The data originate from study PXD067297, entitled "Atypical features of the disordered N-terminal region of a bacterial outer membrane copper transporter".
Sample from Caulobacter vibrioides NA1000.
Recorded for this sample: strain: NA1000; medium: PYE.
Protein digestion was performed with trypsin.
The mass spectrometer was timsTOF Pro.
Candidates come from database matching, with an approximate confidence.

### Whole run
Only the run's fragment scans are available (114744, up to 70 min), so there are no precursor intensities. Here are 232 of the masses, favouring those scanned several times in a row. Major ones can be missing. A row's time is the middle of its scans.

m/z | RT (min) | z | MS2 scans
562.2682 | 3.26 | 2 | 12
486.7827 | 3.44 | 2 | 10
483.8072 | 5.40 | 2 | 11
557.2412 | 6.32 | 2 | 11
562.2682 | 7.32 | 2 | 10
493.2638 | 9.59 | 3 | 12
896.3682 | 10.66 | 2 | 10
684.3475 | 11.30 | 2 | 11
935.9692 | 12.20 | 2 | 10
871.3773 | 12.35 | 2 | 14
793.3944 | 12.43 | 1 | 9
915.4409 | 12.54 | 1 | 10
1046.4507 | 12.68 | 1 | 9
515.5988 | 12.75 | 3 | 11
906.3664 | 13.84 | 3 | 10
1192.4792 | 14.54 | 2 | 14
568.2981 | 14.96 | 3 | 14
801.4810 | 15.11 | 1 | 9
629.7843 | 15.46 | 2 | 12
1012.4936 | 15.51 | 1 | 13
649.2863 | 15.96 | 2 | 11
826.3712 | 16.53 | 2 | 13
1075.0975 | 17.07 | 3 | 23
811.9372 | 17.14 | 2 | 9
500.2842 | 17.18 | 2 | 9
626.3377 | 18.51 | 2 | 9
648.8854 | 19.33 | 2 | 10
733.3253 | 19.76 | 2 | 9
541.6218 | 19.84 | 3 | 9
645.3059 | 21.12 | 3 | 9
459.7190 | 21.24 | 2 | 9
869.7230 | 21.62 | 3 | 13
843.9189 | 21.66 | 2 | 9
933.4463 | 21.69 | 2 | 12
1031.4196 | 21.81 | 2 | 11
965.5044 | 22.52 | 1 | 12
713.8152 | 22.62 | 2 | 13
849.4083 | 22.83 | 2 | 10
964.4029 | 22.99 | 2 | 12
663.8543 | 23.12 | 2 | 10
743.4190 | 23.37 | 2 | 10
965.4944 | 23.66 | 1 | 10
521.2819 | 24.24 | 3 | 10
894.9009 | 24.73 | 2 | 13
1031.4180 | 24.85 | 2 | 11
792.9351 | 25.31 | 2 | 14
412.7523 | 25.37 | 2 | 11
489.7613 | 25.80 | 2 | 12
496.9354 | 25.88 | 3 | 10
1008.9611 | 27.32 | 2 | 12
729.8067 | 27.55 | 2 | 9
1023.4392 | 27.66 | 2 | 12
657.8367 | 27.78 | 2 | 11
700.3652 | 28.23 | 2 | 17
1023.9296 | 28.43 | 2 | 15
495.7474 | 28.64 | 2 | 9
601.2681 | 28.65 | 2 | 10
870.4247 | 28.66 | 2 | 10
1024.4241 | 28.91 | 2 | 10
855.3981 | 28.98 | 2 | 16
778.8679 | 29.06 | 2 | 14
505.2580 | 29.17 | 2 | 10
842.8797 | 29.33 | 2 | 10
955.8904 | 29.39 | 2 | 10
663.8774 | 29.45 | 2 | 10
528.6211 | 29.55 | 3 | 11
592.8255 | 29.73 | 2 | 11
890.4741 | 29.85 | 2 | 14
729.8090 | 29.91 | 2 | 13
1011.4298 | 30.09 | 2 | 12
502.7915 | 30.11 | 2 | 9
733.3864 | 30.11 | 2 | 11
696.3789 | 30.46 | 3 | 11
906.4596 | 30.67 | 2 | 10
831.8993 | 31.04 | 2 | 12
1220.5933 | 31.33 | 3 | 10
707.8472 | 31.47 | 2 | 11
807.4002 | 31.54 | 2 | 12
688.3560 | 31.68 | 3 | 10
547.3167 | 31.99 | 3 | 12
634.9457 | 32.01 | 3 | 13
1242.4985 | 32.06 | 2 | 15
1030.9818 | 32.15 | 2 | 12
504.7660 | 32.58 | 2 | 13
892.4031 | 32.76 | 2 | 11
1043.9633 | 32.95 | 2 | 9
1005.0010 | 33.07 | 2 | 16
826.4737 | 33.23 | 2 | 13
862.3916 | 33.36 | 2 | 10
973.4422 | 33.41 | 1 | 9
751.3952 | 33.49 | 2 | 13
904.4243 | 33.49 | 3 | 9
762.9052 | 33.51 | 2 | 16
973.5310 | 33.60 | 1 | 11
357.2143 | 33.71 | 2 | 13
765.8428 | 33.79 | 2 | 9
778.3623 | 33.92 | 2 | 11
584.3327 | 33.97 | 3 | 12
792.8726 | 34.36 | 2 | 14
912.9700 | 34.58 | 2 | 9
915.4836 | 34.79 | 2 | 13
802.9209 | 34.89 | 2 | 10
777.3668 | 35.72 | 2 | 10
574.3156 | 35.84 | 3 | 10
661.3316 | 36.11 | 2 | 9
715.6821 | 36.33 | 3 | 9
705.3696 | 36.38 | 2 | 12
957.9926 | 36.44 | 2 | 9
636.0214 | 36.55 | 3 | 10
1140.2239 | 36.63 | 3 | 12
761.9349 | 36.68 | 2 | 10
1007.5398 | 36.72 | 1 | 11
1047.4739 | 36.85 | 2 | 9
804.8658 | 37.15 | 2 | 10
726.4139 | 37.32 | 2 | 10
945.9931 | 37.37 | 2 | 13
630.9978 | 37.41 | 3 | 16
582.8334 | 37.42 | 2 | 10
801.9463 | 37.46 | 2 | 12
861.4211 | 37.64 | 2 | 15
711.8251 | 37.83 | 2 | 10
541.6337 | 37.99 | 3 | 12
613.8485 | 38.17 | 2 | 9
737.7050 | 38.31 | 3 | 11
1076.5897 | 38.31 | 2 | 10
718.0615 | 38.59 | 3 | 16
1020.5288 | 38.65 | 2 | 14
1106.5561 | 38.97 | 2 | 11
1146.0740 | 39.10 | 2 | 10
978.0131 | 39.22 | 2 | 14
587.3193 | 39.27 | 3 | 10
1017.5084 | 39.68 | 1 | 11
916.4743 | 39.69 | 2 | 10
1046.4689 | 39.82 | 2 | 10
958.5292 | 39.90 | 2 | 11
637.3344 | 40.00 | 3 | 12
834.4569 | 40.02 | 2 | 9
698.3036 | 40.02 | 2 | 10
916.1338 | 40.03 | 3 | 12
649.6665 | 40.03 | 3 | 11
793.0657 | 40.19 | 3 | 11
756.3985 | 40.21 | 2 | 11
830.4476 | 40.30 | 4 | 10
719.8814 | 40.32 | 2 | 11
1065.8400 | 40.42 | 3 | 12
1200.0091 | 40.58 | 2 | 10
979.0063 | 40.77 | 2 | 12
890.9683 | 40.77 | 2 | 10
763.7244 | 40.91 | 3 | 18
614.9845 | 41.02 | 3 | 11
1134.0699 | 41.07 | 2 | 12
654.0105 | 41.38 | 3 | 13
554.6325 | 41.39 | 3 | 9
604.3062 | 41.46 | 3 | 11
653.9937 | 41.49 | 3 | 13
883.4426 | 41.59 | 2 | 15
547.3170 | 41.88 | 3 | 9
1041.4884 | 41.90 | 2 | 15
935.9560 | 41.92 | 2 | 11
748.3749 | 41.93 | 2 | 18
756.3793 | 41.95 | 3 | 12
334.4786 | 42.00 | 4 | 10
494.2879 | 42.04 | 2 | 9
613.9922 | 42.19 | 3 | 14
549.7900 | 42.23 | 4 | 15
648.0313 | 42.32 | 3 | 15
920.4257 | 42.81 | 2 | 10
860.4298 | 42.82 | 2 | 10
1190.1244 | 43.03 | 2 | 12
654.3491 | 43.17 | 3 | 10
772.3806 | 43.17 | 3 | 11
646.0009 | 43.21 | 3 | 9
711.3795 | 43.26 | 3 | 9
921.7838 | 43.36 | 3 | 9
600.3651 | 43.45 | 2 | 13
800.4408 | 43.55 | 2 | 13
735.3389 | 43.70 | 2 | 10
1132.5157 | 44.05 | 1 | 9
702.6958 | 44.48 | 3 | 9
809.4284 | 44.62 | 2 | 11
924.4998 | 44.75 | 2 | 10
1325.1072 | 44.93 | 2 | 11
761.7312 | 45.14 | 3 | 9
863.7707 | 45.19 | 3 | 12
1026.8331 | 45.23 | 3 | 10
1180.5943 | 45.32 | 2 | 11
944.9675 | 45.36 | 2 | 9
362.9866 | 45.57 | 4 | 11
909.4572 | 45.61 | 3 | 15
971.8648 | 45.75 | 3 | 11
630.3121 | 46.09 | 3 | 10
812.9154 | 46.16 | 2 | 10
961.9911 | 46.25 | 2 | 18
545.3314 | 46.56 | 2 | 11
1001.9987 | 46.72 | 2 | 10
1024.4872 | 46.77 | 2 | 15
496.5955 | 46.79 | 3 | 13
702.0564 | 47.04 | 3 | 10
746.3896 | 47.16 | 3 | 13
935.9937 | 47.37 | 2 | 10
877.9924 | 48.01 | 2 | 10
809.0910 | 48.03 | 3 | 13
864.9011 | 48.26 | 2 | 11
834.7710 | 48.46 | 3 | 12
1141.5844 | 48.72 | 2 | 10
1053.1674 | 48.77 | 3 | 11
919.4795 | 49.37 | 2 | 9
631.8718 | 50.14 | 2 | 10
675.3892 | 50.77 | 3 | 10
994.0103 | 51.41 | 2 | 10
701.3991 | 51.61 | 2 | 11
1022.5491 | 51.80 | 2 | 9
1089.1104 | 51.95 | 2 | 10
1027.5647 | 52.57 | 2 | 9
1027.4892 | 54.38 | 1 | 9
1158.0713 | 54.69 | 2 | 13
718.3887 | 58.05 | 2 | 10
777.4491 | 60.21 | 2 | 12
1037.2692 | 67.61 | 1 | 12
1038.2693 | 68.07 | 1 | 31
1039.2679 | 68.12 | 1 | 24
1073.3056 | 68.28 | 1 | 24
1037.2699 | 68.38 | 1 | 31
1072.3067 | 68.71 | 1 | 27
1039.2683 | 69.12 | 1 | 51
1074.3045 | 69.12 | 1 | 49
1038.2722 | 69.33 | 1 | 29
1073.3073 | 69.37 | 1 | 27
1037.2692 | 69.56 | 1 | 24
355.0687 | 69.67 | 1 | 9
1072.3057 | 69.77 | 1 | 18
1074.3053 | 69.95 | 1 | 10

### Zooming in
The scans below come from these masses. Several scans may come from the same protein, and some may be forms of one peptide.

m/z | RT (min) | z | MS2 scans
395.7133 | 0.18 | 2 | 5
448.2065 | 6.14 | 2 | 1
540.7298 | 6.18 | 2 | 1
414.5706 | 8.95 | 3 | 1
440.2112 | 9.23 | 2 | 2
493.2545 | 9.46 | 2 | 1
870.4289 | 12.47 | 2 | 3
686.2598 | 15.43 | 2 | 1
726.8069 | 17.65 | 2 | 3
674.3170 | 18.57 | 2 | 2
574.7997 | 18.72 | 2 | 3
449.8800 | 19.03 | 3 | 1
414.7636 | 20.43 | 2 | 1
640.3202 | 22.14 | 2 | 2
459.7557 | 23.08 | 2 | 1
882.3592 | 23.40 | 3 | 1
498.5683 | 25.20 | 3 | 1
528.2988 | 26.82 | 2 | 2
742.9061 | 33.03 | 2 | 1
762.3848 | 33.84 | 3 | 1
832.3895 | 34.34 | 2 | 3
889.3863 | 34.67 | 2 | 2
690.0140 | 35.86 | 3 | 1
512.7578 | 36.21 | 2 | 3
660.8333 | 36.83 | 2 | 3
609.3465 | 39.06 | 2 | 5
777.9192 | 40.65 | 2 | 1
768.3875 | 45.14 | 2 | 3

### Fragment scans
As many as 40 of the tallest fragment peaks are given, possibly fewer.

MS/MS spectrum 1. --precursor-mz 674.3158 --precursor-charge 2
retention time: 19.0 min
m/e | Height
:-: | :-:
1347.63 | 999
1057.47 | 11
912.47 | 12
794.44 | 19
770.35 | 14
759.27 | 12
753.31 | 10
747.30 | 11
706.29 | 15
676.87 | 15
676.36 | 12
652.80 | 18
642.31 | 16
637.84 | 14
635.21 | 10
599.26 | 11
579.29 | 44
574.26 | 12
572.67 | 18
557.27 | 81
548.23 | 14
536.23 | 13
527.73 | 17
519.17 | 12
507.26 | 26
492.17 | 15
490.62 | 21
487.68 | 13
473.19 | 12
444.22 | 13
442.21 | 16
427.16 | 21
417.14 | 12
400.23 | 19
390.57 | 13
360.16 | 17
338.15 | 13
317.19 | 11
Potential peptides:
1. LGDRDPDFDAAR - good
Explained peaks: 317.19 is y_3; 557.27 is b_5; 579.29 is y_5; 1347.63 is precursor

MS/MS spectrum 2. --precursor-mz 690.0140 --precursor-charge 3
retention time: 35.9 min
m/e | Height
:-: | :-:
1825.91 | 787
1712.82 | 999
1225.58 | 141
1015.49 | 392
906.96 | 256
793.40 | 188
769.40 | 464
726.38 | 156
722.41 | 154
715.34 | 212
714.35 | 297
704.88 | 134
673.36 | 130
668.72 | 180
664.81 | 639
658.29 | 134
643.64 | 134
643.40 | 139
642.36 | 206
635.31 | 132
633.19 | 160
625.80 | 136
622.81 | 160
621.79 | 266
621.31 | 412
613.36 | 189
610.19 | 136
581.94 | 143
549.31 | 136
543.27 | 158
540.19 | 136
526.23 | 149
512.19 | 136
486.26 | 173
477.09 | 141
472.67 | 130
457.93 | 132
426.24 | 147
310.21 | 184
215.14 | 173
Potential peptides:
1. ELLEGVVSPENMPTGDRPK - good
Explained peaks: 215.14 is a_2; 621.31 is y_11^2; 664.81 is y_12^2; 673.36 is y_6; 714.35 is y_13^2; 722.41 is b_7-H2O; 1015.49 is y_9; 1712.82 is y_16; 1825.91 is y_17

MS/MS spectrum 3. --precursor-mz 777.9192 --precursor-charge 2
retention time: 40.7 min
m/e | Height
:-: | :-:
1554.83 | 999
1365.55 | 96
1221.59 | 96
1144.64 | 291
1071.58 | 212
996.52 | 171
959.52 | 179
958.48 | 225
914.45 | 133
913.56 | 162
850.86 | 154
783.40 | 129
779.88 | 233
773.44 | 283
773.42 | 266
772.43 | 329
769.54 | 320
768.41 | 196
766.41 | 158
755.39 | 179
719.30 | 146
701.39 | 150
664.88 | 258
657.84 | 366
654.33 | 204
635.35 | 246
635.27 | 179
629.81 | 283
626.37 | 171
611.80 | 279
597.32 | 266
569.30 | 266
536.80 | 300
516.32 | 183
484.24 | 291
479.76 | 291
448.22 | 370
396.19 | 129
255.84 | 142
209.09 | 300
Potential peptides:
1. EPVSAIWANAQAVAK - good
Explained peaks: 209.09 is b_2-H2O; 479.76 is y_9^2; 484.24 is b_5; 516.32 is y_5; 597.32 is b_6; 664.88 is y_13^2; 701.39 is y_7; 755.39 is y_8-NH3; 772.43 is y_8; 783.40 is b_7; 1071.58 is y_10; 1221.59 is b_12-NH3; 1554.83 is precursor

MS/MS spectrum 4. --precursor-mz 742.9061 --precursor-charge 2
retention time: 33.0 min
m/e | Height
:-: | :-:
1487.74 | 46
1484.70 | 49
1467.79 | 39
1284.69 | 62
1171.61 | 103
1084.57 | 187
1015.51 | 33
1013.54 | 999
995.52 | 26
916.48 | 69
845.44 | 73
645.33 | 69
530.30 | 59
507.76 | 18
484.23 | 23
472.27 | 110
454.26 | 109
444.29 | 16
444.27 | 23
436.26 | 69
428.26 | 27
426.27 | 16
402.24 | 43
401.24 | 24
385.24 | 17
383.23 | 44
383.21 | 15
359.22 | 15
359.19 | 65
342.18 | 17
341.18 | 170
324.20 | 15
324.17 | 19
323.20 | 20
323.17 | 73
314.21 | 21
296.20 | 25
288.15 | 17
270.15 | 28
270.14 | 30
Potential peptides:
1. LSLSAPATVDQAGVR - firm
Explained peaks: 270.14 is internal PAT; 296.20 is b_3-H2O; 314.21 is b_3; 341.18 is internal APAT; 359.19 is internal SLSA; 383.23 is b_4-H2O; 401.24 is b_4; 402.24 is y_4; 454.26 is b_5-H2O; 472.27 is b_5; 530.30 is y_5; 645.33 is y_6; 845.44 is y_8; 916.48 is y_9; 995.52 is y_10-H2O; 1013.54 is y_10; 1084.57 is y_11; 1171.61 is y_12; 1284.69 is y_13

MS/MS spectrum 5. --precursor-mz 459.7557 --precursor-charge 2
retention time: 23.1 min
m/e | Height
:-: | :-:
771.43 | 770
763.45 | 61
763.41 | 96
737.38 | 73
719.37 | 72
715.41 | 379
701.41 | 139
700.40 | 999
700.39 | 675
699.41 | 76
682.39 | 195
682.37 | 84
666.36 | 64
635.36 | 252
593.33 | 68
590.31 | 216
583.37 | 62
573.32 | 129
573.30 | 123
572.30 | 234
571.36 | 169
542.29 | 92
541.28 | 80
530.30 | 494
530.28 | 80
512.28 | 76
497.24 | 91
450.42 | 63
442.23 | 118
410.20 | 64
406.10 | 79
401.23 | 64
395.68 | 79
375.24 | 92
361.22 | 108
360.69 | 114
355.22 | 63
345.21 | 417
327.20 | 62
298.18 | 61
Potential peptides:
1. FAGIANPTK - firm
Explained peaks: 327.20 is y_3-H2O; 345.21 is y_3; 442.23 is y_4-NH3; 512.28 is y_5-H2O; 530.30 is y_5; 682.39 is y_7-H2O; 700.40 is y_7; 771.43 is y_8

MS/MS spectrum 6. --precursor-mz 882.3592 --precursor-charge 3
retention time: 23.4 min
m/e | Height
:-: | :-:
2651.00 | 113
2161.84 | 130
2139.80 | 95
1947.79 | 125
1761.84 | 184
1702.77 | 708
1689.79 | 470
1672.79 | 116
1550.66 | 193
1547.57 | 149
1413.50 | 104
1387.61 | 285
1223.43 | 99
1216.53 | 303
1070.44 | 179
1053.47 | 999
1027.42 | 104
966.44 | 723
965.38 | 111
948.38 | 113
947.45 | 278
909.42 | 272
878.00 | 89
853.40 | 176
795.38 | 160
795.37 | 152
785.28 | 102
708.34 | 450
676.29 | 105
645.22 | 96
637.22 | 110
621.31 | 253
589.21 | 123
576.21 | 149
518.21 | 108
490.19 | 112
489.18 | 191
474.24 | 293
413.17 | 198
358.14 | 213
Potential peptides: no reliable match

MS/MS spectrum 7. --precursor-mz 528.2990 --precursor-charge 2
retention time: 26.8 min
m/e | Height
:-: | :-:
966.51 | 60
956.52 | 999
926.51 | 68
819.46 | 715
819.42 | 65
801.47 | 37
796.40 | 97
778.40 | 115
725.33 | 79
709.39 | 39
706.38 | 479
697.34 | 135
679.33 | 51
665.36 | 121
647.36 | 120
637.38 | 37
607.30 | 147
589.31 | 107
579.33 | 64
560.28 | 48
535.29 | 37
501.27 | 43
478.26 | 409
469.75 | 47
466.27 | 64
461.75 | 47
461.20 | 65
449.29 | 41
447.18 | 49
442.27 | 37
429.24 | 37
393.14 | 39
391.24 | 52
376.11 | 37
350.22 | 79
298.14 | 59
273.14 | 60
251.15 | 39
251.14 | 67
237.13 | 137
Potential peptides:
1. VHLVESMIK - firm
Explained peaks: 237.13 is b_2; 251.15 is internal HL; 350.22 is b_3; 391.24 is y_3; 449.29 is b_4; 461.20 is internal ESMI; 469.75 is y_8-H2O^2; 478.26 is y_4; 589.31 is y_5-H2O; 607.30 is y_5; 647.36 is b_6-H2O; 665.36 is b_6; 706.38 is y_6; 778.40 is b_7-H2O; 796.40 is b_7; 801.47 is y_7-H2O; 819.46 is y_7; 956.52 is y_8

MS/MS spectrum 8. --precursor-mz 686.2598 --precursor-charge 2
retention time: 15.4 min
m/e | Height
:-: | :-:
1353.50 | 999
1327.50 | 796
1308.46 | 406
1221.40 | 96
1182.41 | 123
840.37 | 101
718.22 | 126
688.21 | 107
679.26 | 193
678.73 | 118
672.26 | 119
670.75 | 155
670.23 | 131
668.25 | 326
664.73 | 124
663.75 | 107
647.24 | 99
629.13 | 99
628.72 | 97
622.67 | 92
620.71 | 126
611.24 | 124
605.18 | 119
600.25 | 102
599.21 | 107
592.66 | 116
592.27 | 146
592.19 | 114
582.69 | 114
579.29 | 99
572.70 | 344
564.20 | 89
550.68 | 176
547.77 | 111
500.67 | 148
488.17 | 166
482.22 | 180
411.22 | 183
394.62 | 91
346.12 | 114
Potential peptides: unknown

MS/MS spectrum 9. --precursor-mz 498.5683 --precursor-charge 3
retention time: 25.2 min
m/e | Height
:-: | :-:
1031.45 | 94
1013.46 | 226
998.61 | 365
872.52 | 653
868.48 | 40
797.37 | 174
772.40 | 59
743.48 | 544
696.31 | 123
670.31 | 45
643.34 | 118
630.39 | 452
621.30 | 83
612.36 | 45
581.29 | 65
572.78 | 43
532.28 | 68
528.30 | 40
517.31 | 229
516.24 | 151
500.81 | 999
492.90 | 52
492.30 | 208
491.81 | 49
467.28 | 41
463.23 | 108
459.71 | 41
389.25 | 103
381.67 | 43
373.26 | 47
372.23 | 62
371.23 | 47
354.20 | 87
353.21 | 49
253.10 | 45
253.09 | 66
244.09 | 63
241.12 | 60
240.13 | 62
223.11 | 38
Potential peptides:
1. HDPLPHTDYWGR - firm
Explained peaks: 253.10 is b_2; 463.23 is b_4; 492.90 is precursor-NH3^3; 516.24 is y_8^2; 572.78 is y_9^2; 581.29 is y_4; 621.30 is y_10^2; 670.31 is y_11-NH3^2; 696.31 is y_5; 797.37 is y_6; 1013.46 is y_8-H2O; 1031.45 is y_8

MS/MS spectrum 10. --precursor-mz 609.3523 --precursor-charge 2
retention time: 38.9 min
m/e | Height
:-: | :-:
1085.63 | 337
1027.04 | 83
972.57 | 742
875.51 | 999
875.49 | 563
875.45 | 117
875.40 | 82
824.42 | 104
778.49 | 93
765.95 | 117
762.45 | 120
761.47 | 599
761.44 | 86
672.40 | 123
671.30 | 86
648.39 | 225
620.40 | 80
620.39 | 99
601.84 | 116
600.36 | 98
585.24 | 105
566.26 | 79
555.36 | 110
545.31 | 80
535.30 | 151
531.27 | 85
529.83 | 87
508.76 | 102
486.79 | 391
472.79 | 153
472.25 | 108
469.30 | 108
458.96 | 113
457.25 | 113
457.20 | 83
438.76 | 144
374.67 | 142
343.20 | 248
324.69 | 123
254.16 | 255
Potential peptides:
1. PRPPSLLNPLN - firm
Explained peaks: 254.16 is b_2; 324.69 is b_6^2; 343.20 is y_3; 457.25 is y_4; 486.79 is b_9^2; 535.30 is b_5; 600.36 is precursor-H2O^2; 620.39 is a_6; 648.39 is b_6; 761.47 is b_7; 875.51 is b_8; 972.57 is b_9; 1085.63 is b_10

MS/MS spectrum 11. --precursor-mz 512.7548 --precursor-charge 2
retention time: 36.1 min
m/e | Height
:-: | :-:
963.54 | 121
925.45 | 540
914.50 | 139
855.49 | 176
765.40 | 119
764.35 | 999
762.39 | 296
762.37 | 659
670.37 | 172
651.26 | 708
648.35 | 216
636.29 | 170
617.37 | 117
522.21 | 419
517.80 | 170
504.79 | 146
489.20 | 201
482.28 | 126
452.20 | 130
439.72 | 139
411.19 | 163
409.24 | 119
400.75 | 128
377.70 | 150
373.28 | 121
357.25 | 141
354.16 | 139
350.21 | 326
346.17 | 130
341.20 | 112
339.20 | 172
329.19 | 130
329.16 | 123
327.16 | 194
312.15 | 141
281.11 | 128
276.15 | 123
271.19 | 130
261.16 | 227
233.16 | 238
Potential peptides:
1. FLIEMDEK - good
Explained peaks: 233.16 is a_2; 261.16 is b_2; 276.15 is y_2; 489.20 is internal IEMD; 522.21 is y_4; 651.26 is y_5; 764.35 is y_6

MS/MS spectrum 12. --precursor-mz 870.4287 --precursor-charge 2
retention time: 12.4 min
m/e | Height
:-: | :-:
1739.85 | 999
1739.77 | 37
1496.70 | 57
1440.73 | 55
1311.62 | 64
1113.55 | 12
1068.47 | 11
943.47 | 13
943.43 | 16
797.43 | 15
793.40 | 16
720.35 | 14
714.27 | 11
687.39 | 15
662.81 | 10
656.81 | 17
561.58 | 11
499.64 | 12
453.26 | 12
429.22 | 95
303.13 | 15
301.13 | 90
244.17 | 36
Potential peptides:
1. YHKPTGLMTTHNDPK - good
Explained peaks: 244.17 is y_2; 301.13 is b_2; 429.22 is b_3; 797.43 is b_7; 943.43 is y_8; 1113.55 is y_10; 1311.62 is y_12; 1496.70 is b_13; 1739.85 is precursor

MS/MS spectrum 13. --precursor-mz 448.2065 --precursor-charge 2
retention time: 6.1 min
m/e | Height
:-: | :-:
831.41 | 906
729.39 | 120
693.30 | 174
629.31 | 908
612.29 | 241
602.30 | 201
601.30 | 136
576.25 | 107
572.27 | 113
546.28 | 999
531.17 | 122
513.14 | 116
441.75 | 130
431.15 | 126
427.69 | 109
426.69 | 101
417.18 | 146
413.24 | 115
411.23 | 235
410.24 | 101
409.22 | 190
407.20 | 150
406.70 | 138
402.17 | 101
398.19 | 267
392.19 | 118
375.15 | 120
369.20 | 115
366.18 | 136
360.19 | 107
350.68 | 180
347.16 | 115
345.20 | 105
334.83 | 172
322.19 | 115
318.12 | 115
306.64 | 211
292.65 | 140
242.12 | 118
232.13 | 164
Potential peptides:
1. TTM[Oxidation]HAYR - good
Explained peaks: 347.16 is y_5^2; 392.19 is y_3-NH3; 409.22 is y_3; 546.28 is y_4; 629.31 is y_5-CH4SO; 693.30 is y_5

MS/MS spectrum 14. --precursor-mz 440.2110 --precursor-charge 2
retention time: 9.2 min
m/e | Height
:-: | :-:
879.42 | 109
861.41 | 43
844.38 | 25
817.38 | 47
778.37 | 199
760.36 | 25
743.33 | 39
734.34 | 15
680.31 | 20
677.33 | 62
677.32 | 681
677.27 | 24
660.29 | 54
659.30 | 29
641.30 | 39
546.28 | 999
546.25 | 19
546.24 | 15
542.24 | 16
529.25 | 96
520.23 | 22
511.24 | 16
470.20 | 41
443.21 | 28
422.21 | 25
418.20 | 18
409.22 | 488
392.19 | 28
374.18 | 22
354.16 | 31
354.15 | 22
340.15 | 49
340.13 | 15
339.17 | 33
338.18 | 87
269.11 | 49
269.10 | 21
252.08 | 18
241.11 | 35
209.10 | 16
Against scan 13, the neutral mass is about 15.99 Da lighter. The peaks in common include scan 13's y_3 and y_4. Shifted by that mass: scan 13's y_5 to 677.32.
Potential peptides:
1. TTMHAYR - firm
Explained peaks: 209.10 is internal HA; 241.11 is internal MH-CO; 269.11 is internal MH; 338.18 is y_2; 392.19 is y_3-NH3; 409.22 is y_3; 529.25 is y_4-NH3; 542.24 is b_5; 546.28 is y_4; 660.29 is y_5-NH3; 677.32 is y_5; 760.36 is y_6-H2O; 778.37 is y_6; 879.42 is precursor

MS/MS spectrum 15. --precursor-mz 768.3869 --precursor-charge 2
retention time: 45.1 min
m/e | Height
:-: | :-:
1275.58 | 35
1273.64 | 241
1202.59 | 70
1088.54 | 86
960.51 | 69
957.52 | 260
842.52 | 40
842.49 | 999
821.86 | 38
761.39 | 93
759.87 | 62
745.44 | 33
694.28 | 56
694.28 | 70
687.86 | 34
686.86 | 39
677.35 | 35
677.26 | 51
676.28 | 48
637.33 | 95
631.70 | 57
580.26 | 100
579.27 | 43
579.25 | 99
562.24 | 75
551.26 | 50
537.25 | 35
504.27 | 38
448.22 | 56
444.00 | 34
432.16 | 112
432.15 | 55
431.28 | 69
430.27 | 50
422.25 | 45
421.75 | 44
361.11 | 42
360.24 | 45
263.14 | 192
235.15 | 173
Potential peptides:
1. YVANMDPAMLALAR - firm
Explained peaks: 235.15 is a_2; 263.14 is b_2; 421.75 is y_8^2; 422.25 is y_8^2 13C; 430.27 is y_4; 448.22 is b_4; 562.24 is b_5-NH3; 579.25 is b_5; 637.33 is y_12^2; 676.28 is b_6-H2O; 677.26 is b_6-NH3; 686.86 is y_13^2; 694.28 is b_6; 745.44 is y_7; 759.87 is precursor-NH3^2; 842.49 is y_8; 957.52 is y_9; 1088.54 is y_10; 1202.59 is y_11; 1273.64 is y_12

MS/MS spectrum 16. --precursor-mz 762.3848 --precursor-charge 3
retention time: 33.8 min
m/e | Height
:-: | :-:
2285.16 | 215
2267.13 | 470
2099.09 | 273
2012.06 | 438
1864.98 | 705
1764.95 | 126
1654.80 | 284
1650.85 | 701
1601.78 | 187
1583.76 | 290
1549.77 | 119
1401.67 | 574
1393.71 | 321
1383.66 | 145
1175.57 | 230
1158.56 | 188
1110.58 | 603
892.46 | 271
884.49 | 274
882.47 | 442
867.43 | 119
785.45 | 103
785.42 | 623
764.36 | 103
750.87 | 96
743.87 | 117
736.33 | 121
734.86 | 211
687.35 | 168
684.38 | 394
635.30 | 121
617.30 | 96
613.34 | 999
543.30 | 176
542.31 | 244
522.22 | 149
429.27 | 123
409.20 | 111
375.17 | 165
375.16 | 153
Potential peptides:
1. ADSFTLTRPDAPEVTAANPGVR - firm
Explained peaks: 522.22 is b_5; 542.31 is y_5; 613.34 is y_6; 617.30 is b_6-H2O; 635.30 is b_6; 684.38 is y_7; 750.87 is b_14^2; 785.42 is y_8; 882.47 is y_17^2; 884.49 is y_9; 892.46 is b_8; 1110.58 is y_11; 1158.56 is b_11-NH3; 1175.57 is b_11; 1383.66 is b_13-H2O; 1393.71 is y_14; 1401.67 is b_13; 1583.76 is b_15-H2O; 1601.78 is b_15; 1650.85 is y_16; 1654.80 is b_16-H2O; 1864.98 is y_18; 2012.06 is y_19; 2099.09 is y_20; 2285.16 is precursor

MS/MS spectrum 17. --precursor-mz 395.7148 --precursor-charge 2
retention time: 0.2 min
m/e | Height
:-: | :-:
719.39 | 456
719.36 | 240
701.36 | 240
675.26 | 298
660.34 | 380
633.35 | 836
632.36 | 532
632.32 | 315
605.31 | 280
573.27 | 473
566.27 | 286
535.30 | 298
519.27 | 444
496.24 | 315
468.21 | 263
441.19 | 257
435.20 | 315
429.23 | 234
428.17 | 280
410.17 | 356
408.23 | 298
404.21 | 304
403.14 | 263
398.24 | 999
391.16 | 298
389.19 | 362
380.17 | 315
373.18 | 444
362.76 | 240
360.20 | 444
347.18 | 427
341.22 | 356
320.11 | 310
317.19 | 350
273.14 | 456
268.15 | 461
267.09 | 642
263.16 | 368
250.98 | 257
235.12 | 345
Potential peptides:
1. ASPHGPPK - firm
Explained peaks: 268.15 is y_5^2; 341.22 is y_3; 360.20 is y_7^2; 398.24 is y_4; 535.30 is y_5; 632.36 is y_6; 719.39 is y_7

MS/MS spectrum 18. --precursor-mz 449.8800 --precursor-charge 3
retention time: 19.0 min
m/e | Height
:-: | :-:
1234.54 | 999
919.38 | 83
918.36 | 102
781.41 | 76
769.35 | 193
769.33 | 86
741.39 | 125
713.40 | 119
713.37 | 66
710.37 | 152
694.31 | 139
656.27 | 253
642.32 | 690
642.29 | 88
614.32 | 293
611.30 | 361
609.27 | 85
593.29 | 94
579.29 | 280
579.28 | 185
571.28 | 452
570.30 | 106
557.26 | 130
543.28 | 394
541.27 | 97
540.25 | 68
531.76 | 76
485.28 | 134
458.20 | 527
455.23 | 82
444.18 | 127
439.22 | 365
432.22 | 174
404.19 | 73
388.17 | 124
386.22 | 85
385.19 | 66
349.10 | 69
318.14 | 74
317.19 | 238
Potential peptides:
1. LGDRDPDFDAAR - firm
Explained peaks: 317.19 is y_3; 432.22 is y_4; 444.18 is internal GDRD; 531.76 is y_9^2; 540.25 is b_5-NH3; 579.29 is y_5; 609.27 is y_11-NH3^2; 694.31 is y_6; 769.35 is b_7; 1234.54 is y_11

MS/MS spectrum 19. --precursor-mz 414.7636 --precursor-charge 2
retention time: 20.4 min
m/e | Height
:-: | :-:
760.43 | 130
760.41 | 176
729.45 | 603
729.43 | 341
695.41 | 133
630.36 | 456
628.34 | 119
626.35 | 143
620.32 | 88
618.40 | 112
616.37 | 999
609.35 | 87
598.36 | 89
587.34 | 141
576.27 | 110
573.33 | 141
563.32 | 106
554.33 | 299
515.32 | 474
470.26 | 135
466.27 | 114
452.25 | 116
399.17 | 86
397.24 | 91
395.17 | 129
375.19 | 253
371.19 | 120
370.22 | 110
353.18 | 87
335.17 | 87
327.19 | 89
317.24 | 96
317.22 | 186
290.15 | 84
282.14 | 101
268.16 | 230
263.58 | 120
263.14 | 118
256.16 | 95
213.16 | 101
Potential peptides:
1. VLTTPAVK - fair
Explained peaks: 213.16 is b_2; 268.16 is internal PAV; 317.22 is y_3; 371.19 is internal TTPA; 397.24 is b_4-H2O; 515.32 is y_5; 598.36 is y_6-H2O; 616.37 is y_6; 729.45 is y_7

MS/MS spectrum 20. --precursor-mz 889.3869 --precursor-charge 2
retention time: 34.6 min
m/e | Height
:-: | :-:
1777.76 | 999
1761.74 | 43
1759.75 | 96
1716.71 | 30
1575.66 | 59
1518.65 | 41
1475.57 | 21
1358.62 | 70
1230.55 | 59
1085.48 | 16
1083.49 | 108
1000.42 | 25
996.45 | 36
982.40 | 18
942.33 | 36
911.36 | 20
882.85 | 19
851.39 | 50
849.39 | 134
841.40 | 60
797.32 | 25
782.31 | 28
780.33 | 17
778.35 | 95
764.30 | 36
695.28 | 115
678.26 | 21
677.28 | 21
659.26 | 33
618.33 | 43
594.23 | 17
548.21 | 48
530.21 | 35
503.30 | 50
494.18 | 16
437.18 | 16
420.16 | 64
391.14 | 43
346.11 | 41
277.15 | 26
Potential peptides:
1. TTGC[Carbamidomethyl]QFSFAC[Carbamidomethyl]DGSLAR - firm
Explained peaks: 346.11 is internal GC[Carbamidomethyl]Q; 420.16 is b_4; 503.30 is y_5; 530.21 is b_5-H2O; 548.21 is b_5; 618.33 is y_6; 678.26 is b_6-NH3; 695.28 is b_6; 764.30 is b_7-H2O; 778.35 is y_7; 782.31 is b_7; 849.39 is y_8; 911.36 is b_8-H2O; 982.40 is b_9-H2O; 996.45 is y_9; 1000.42 is b_9; 1083.49 is y_10; 1230.55 is y_11; 1358.62 is y_12; 1518.65 is y_13; 1575.66 is y_14; 1777.76 is precursor

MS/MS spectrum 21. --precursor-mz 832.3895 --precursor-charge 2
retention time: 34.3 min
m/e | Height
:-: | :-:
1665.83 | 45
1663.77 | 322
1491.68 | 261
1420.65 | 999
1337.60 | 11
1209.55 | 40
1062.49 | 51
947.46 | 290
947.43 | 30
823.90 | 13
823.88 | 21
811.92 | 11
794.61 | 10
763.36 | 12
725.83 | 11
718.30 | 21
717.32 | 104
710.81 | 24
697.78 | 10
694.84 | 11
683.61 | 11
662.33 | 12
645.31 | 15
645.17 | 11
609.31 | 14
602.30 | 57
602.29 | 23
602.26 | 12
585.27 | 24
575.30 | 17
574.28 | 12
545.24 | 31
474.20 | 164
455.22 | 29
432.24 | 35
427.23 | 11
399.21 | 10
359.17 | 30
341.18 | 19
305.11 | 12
Potential peptides:
1. TAAPNFDPSTTEAWR - firm
Explained peaks: 341.18 is b_4; 359.17 is internal PNF; 427.23 is a_5; 432.24 is y_3; 455.22 is b_5; 474.20 is internal PNFD; 585.27 is b_6-NH3; 602.30 is b_6; 645.31 is y_5-NH3; 662.33 is y_5; 717.32 is b_7; 823.88 is precursor-NH3^2; 947.46 is y_8; 1062.49 is y_9; 1209.55 is y_10; 1420.65 is y_12; 1491.68 is y_13; 1663.77 is precursor

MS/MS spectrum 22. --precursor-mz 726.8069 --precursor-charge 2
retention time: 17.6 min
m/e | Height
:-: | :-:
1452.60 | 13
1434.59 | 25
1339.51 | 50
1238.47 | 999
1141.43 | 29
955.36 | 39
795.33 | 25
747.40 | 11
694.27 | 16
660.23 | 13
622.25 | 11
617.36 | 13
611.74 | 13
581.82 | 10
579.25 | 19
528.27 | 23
Potential peptides:
1. LTPGEC[Carbamidomethyl]TDGMSER - firm
Explained peaks: 579.25 is y_5; 660.23 is internal PGEC[Carbamidomethyl]TD; 694.27 is y_6; 795.33 is y_7; 955.36 is y_8; 1141.43 is y_10; 1238.47 is y_11; 1339.51 is y_12; 1452.60 is precursor

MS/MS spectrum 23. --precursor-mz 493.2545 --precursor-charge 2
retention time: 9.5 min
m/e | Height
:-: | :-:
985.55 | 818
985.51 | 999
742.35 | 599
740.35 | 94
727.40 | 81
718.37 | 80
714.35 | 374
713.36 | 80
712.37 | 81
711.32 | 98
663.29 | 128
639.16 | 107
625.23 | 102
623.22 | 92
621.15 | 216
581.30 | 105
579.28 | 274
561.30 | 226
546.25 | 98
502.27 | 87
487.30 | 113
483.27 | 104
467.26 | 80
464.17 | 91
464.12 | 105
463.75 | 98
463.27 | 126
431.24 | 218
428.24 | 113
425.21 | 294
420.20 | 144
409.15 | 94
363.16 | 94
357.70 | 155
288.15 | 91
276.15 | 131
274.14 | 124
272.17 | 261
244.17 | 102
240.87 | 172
Potential peptides:
1. MRHPGYPK - firm
Explained peaks: 244.17 is y_2; 288.15 is b_2; 363.16 is b_6-NH3^2; 420.20 is b_7^2; 425.21 is b_3; 561.30 is y_5; 579.28 is b_5; 714.35 is a_6; 742.35 is b_6; 985.51 is precursor

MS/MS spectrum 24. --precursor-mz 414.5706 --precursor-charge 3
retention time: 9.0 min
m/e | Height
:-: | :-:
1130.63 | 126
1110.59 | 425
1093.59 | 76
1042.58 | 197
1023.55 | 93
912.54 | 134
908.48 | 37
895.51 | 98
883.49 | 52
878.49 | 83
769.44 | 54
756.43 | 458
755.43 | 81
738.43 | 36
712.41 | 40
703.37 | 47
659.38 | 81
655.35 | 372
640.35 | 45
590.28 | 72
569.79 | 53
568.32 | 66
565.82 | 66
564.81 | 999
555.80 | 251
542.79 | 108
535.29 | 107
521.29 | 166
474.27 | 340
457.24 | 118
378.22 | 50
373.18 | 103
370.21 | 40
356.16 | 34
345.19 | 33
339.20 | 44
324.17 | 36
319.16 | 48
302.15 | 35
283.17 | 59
Potential peptides:
1. LSERPGKPTTR - firm
Explained peaks: 370.21 is y_7-NH3^2; 373.18 is internal SER; 457.24 is y_4-NH3; 474.27 is y_4; 521.29 is y_9^2; 555.80 is y_10-H2O^2; 564.81 is y_10^2; 640.35 is b_6; 659.38 is y_6; 738.43 is y_7-H2O; 756.43 is y_7; 895.51 is y_8-NH3; 912.54 is y_8; 1110.59 is y_10-H2O

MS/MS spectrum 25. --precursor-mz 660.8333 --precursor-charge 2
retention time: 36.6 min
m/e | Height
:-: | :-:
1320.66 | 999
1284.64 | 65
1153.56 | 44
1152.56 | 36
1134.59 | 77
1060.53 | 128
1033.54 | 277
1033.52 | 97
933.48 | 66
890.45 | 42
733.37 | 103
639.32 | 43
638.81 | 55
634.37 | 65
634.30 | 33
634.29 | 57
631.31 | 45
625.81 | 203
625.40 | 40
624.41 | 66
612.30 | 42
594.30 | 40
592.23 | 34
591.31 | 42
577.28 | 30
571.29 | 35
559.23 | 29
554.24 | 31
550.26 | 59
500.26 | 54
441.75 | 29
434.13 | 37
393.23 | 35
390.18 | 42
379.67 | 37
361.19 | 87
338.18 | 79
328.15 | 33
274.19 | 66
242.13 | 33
Potential peptides:
1. WTGPSGTLQAFR - good
Explained peaks: 393.23 is y_3; 634.37 is y_5; 1033.54 is y_10; 1134.59 is y_11

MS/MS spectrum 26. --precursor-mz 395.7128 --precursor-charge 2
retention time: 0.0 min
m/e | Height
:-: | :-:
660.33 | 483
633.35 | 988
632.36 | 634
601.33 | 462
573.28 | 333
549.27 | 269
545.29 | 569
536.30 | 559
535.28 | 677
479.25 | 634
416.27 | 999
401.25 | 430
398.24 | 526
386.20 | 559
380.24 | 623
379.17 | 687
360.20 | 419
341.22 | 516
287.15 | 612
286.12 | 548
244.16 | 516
The same precursor as scan 17 and at about the same time. The peaks in common include scan 17's y_3, y_4, y_6 and y_7^2.
Potential peptides:
1. ASPHGPPK - firm
Explained peaks: 244.16 is y_2; 341.22 is y_3; 360.20 is y_7^2; 379.17 is internal SPHG; 398.24 is y_4; 632.36 is y_6

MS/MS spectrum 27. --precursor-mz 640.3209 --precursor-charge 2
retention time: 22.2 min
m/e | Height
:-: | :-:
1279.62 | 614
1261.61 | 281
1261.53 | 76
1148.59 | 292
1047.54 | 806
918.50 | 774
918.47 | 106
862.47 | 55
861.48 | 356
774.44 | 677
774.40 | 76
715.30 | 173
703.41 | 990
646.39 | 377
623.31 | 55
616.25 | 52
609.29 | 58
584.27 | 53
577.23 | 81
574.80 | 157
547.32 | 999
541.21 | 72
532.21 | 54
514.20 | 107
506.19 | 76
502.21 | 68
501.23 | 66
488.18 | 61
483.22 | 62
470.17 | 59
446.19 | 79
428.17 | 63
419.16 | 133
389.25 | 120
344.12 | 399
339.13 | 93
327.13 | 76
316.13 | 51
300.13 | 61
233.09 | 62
Potential peptides:
1. MTEGSAGVSATLR - firm
Explained peaks: 344.12 is b_3-H2O; 389.25 is y_3; 419.16 is b_4; 488.18 is b_5-H2O; 506.19 is b_5; 547.32 is y_5; 574.80 is y_12^2; 577.23 is b_6; 646.39 is y_6; 703.41 is y_7; 715.30 is b_8-H2O; 774.44 is y_8; 861.48 is y_9; 918.50 is y_10; 1047.54 is y_11; 1148.59 is y_12

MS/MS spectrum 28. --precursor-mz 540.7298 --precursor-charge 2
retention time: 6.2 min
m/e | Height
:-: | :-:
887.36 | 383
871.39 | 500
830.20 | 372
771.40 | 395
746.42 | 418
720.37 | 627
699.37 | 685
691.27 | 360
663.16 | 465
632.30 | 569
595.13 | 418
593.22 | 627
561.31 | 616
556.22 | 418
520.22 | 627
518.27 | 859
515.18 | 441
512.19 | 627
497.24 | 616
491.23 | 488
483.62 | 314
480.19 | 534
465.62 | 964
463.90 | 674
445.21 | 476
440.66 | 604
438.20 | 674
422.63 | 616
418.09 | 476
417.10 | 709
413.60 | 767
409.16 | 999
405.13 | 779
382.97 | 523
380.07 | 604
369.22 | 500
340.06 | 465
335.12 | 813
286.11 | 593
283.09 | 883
Potential peptides: not identified

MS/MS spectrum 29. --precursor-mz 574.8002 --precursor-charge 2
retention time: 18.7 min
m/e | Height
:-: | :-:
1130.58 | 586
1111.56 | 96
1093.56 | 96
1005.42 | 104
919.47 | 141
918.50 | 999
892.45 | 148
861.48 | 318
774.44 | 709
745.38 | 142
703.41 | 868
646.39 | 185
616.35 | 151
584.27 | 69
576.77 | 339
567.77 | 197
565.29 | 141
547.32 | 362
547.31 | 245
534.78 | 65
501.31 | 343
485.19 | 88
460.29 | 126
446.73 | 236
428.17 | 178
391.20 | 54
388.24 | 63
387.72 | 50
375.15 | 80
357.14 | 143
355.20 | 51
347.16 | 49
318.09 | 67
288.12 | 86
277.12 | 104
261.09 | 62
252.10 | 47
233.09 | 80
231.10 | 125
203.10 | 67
Compared with scan 27, this peptide measures about 131.04 Da lighter. Recurring here: scan 27's y_5, y_6, y_7, y_8, y_9 and y_10. Shifted by that mass: that scan's b_4 to 288.12 (b_3 here), b_5 to 375.15 (b_4 here).
Potential peptides:
1. TEGSAGVSATLR - firm
Explained peaks: 203.10 is a_2; 231.10 is b_2; 288.12 is b_3; 347.16 is a_4; 357.14 is b_4-H2O; 375.15 is b_4; 387.72 is y_8^2; 428.17 is b_5-H2O; 460.29 is y_4; 485.19 is b_6-H2O; 547.32 is y_5; 584.27 is b_7-H2O; 646.39 is y_6; 703.41 is y_7; 774.44 is y_8; 861.48 is y_9; 918.50 is y_10

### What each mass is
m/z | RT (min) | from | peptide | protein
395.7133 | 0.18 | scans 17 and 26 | ASPHGPPK | Pseudouridine synthase (A0A0H3C6A3)
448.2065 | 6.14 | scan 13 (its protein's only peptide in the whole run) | TTM[Oxidation]HAYR | aspS (rests on one peptide)
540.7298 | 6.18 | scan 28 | not assigned | -
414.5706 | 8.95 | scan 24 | LSERPGKPTTR | Pseudouridine synthase (A0A0H3C6A3)
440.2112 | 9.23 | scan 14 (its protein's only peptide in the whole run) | TTMHAYR | aspS (rests on one peptide)
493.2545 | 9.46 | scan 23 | MRHPGYPK | Cell wall hydrolase family protein (A0A0H3CB37)
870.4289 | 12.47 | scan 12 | YHKPTGLMTTHNDPK | Pseudouridine synthase (A0A0H3C6A3)
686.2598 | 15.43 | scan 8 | not assigned | -
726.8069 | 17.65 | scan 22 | LTPGEC[Carbamidomethyl]TDGMSER | Conserved hypothetical membrane protein (A0A0H3CCC7)
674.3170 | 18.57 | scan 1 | LGDRDPDFDAAR | Cell wall hydrolase family protein (A0A0H3CB37)
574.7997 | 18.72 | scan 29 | TEGSAGVSATLR | Conserved transmembrane protein (A0A0H3CCQ7)
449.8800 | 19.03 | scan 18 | LGDRDPDFDAAR | Cell wall hydrolase family protein (A0A0H3CB37)
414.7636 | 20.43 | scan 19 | VLTTPAVK (uncertain) | Pseudouridine synthase (A0A0H3C6A3), if the peptide is right
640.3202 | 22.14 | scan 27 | MTEGSAGVSATLR | Conserved transmembrane protein (A0A0H3CCQ7)
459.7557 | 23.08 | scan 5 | FAGIANPTK | Pseudouridine synthase (A0A0H3C6A3)
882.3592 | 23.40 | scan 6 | not assigned | -
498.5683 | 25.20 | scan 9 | HDPLPHTDYWGR | Cell wall hydrolase family protein (A0A0H3CB37)
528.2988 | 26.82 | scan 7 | VHLVESMIK | rsmG
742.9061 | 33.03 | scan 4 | LSLSAPATVDQAGVR | Conserved transmembrane protein (A0A0H3CCQ7)
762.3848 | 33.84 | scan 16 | ADSFTLTRPDAPEVTAANPGVR | Conserved hypothetical membrane protein (A0A0H3CCC7)
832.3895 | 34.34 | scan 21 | TAAPNFDPSTTEAWR | Conserved transmembrane protein (A0A0H3CCQ7)
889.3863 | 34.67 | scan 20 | TTGC[Carbamidomethyl]QFSFAC[Carbamidomethyl]DGSLAR | Cell wall hydrolase family protein (A0A0H3CB37)
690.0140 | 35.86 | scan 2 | ELLEGVVSPENMPTGDRPK | Pseudouridine synthase (A0A0H3C6A3)
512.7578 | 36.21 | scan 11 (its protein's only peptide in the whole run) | FLIEMDEK | Lysyl-tRNA synthetase (A0A0H3C7Q6) (rests on one peptide)
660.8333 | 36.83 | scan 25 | WTGPSGTLQAFR | Cell wall hydrolase family protein (A0A0H3CB37)
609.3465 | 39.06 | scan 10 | PRPPSLLNPLN | Cell wall hydrolase family protein (A0A0H3CB37)
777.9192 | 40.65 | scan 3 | EPVSAIWANAQAVAK | Cell wall hydrolase family protein (A0A0H3CB37)
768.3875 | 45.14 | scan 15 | YVANMDPAMLALAR | Cell wall hydrolase family protein (A0A0H3CB37)

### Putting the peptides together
- Scans 1, 3, 9, 10, 15, 18, 20, 23 and 25: 8 peptides of Cell wall hydrolase family protein (CCNA_02965, A0A0H3CB37). These scans cover residues 57-70, 72-83, 98-109, 171-178, 191-221, 265-276 and 403-413 of its 413 residues.
- Scans 2, 5, 12, 17, 24 and 26: 5 peptides of Pseudouridine synthase (CCNA_00230, A0A0H3C6A3). These scans cover residues 90-104, 260-287, 333-340 and 393-403 of its 412 residues. Scan 19 may belong here too.
- Scans 4, 21, 27 and 29: 4 peptides of Conserved transmembrane protein (CCNA_02679, A0A0H3CCQ7). These scans cover residues 1-13, 118-132 and 163-177 of its 250 residues.
- Scans 16 and 22: 2 peptides of Conserved hypothetical membrane protein (CCNA_03742, A0A0H3CCC7). These scans cover residues 59-80 and 101-113 of its 144 residues.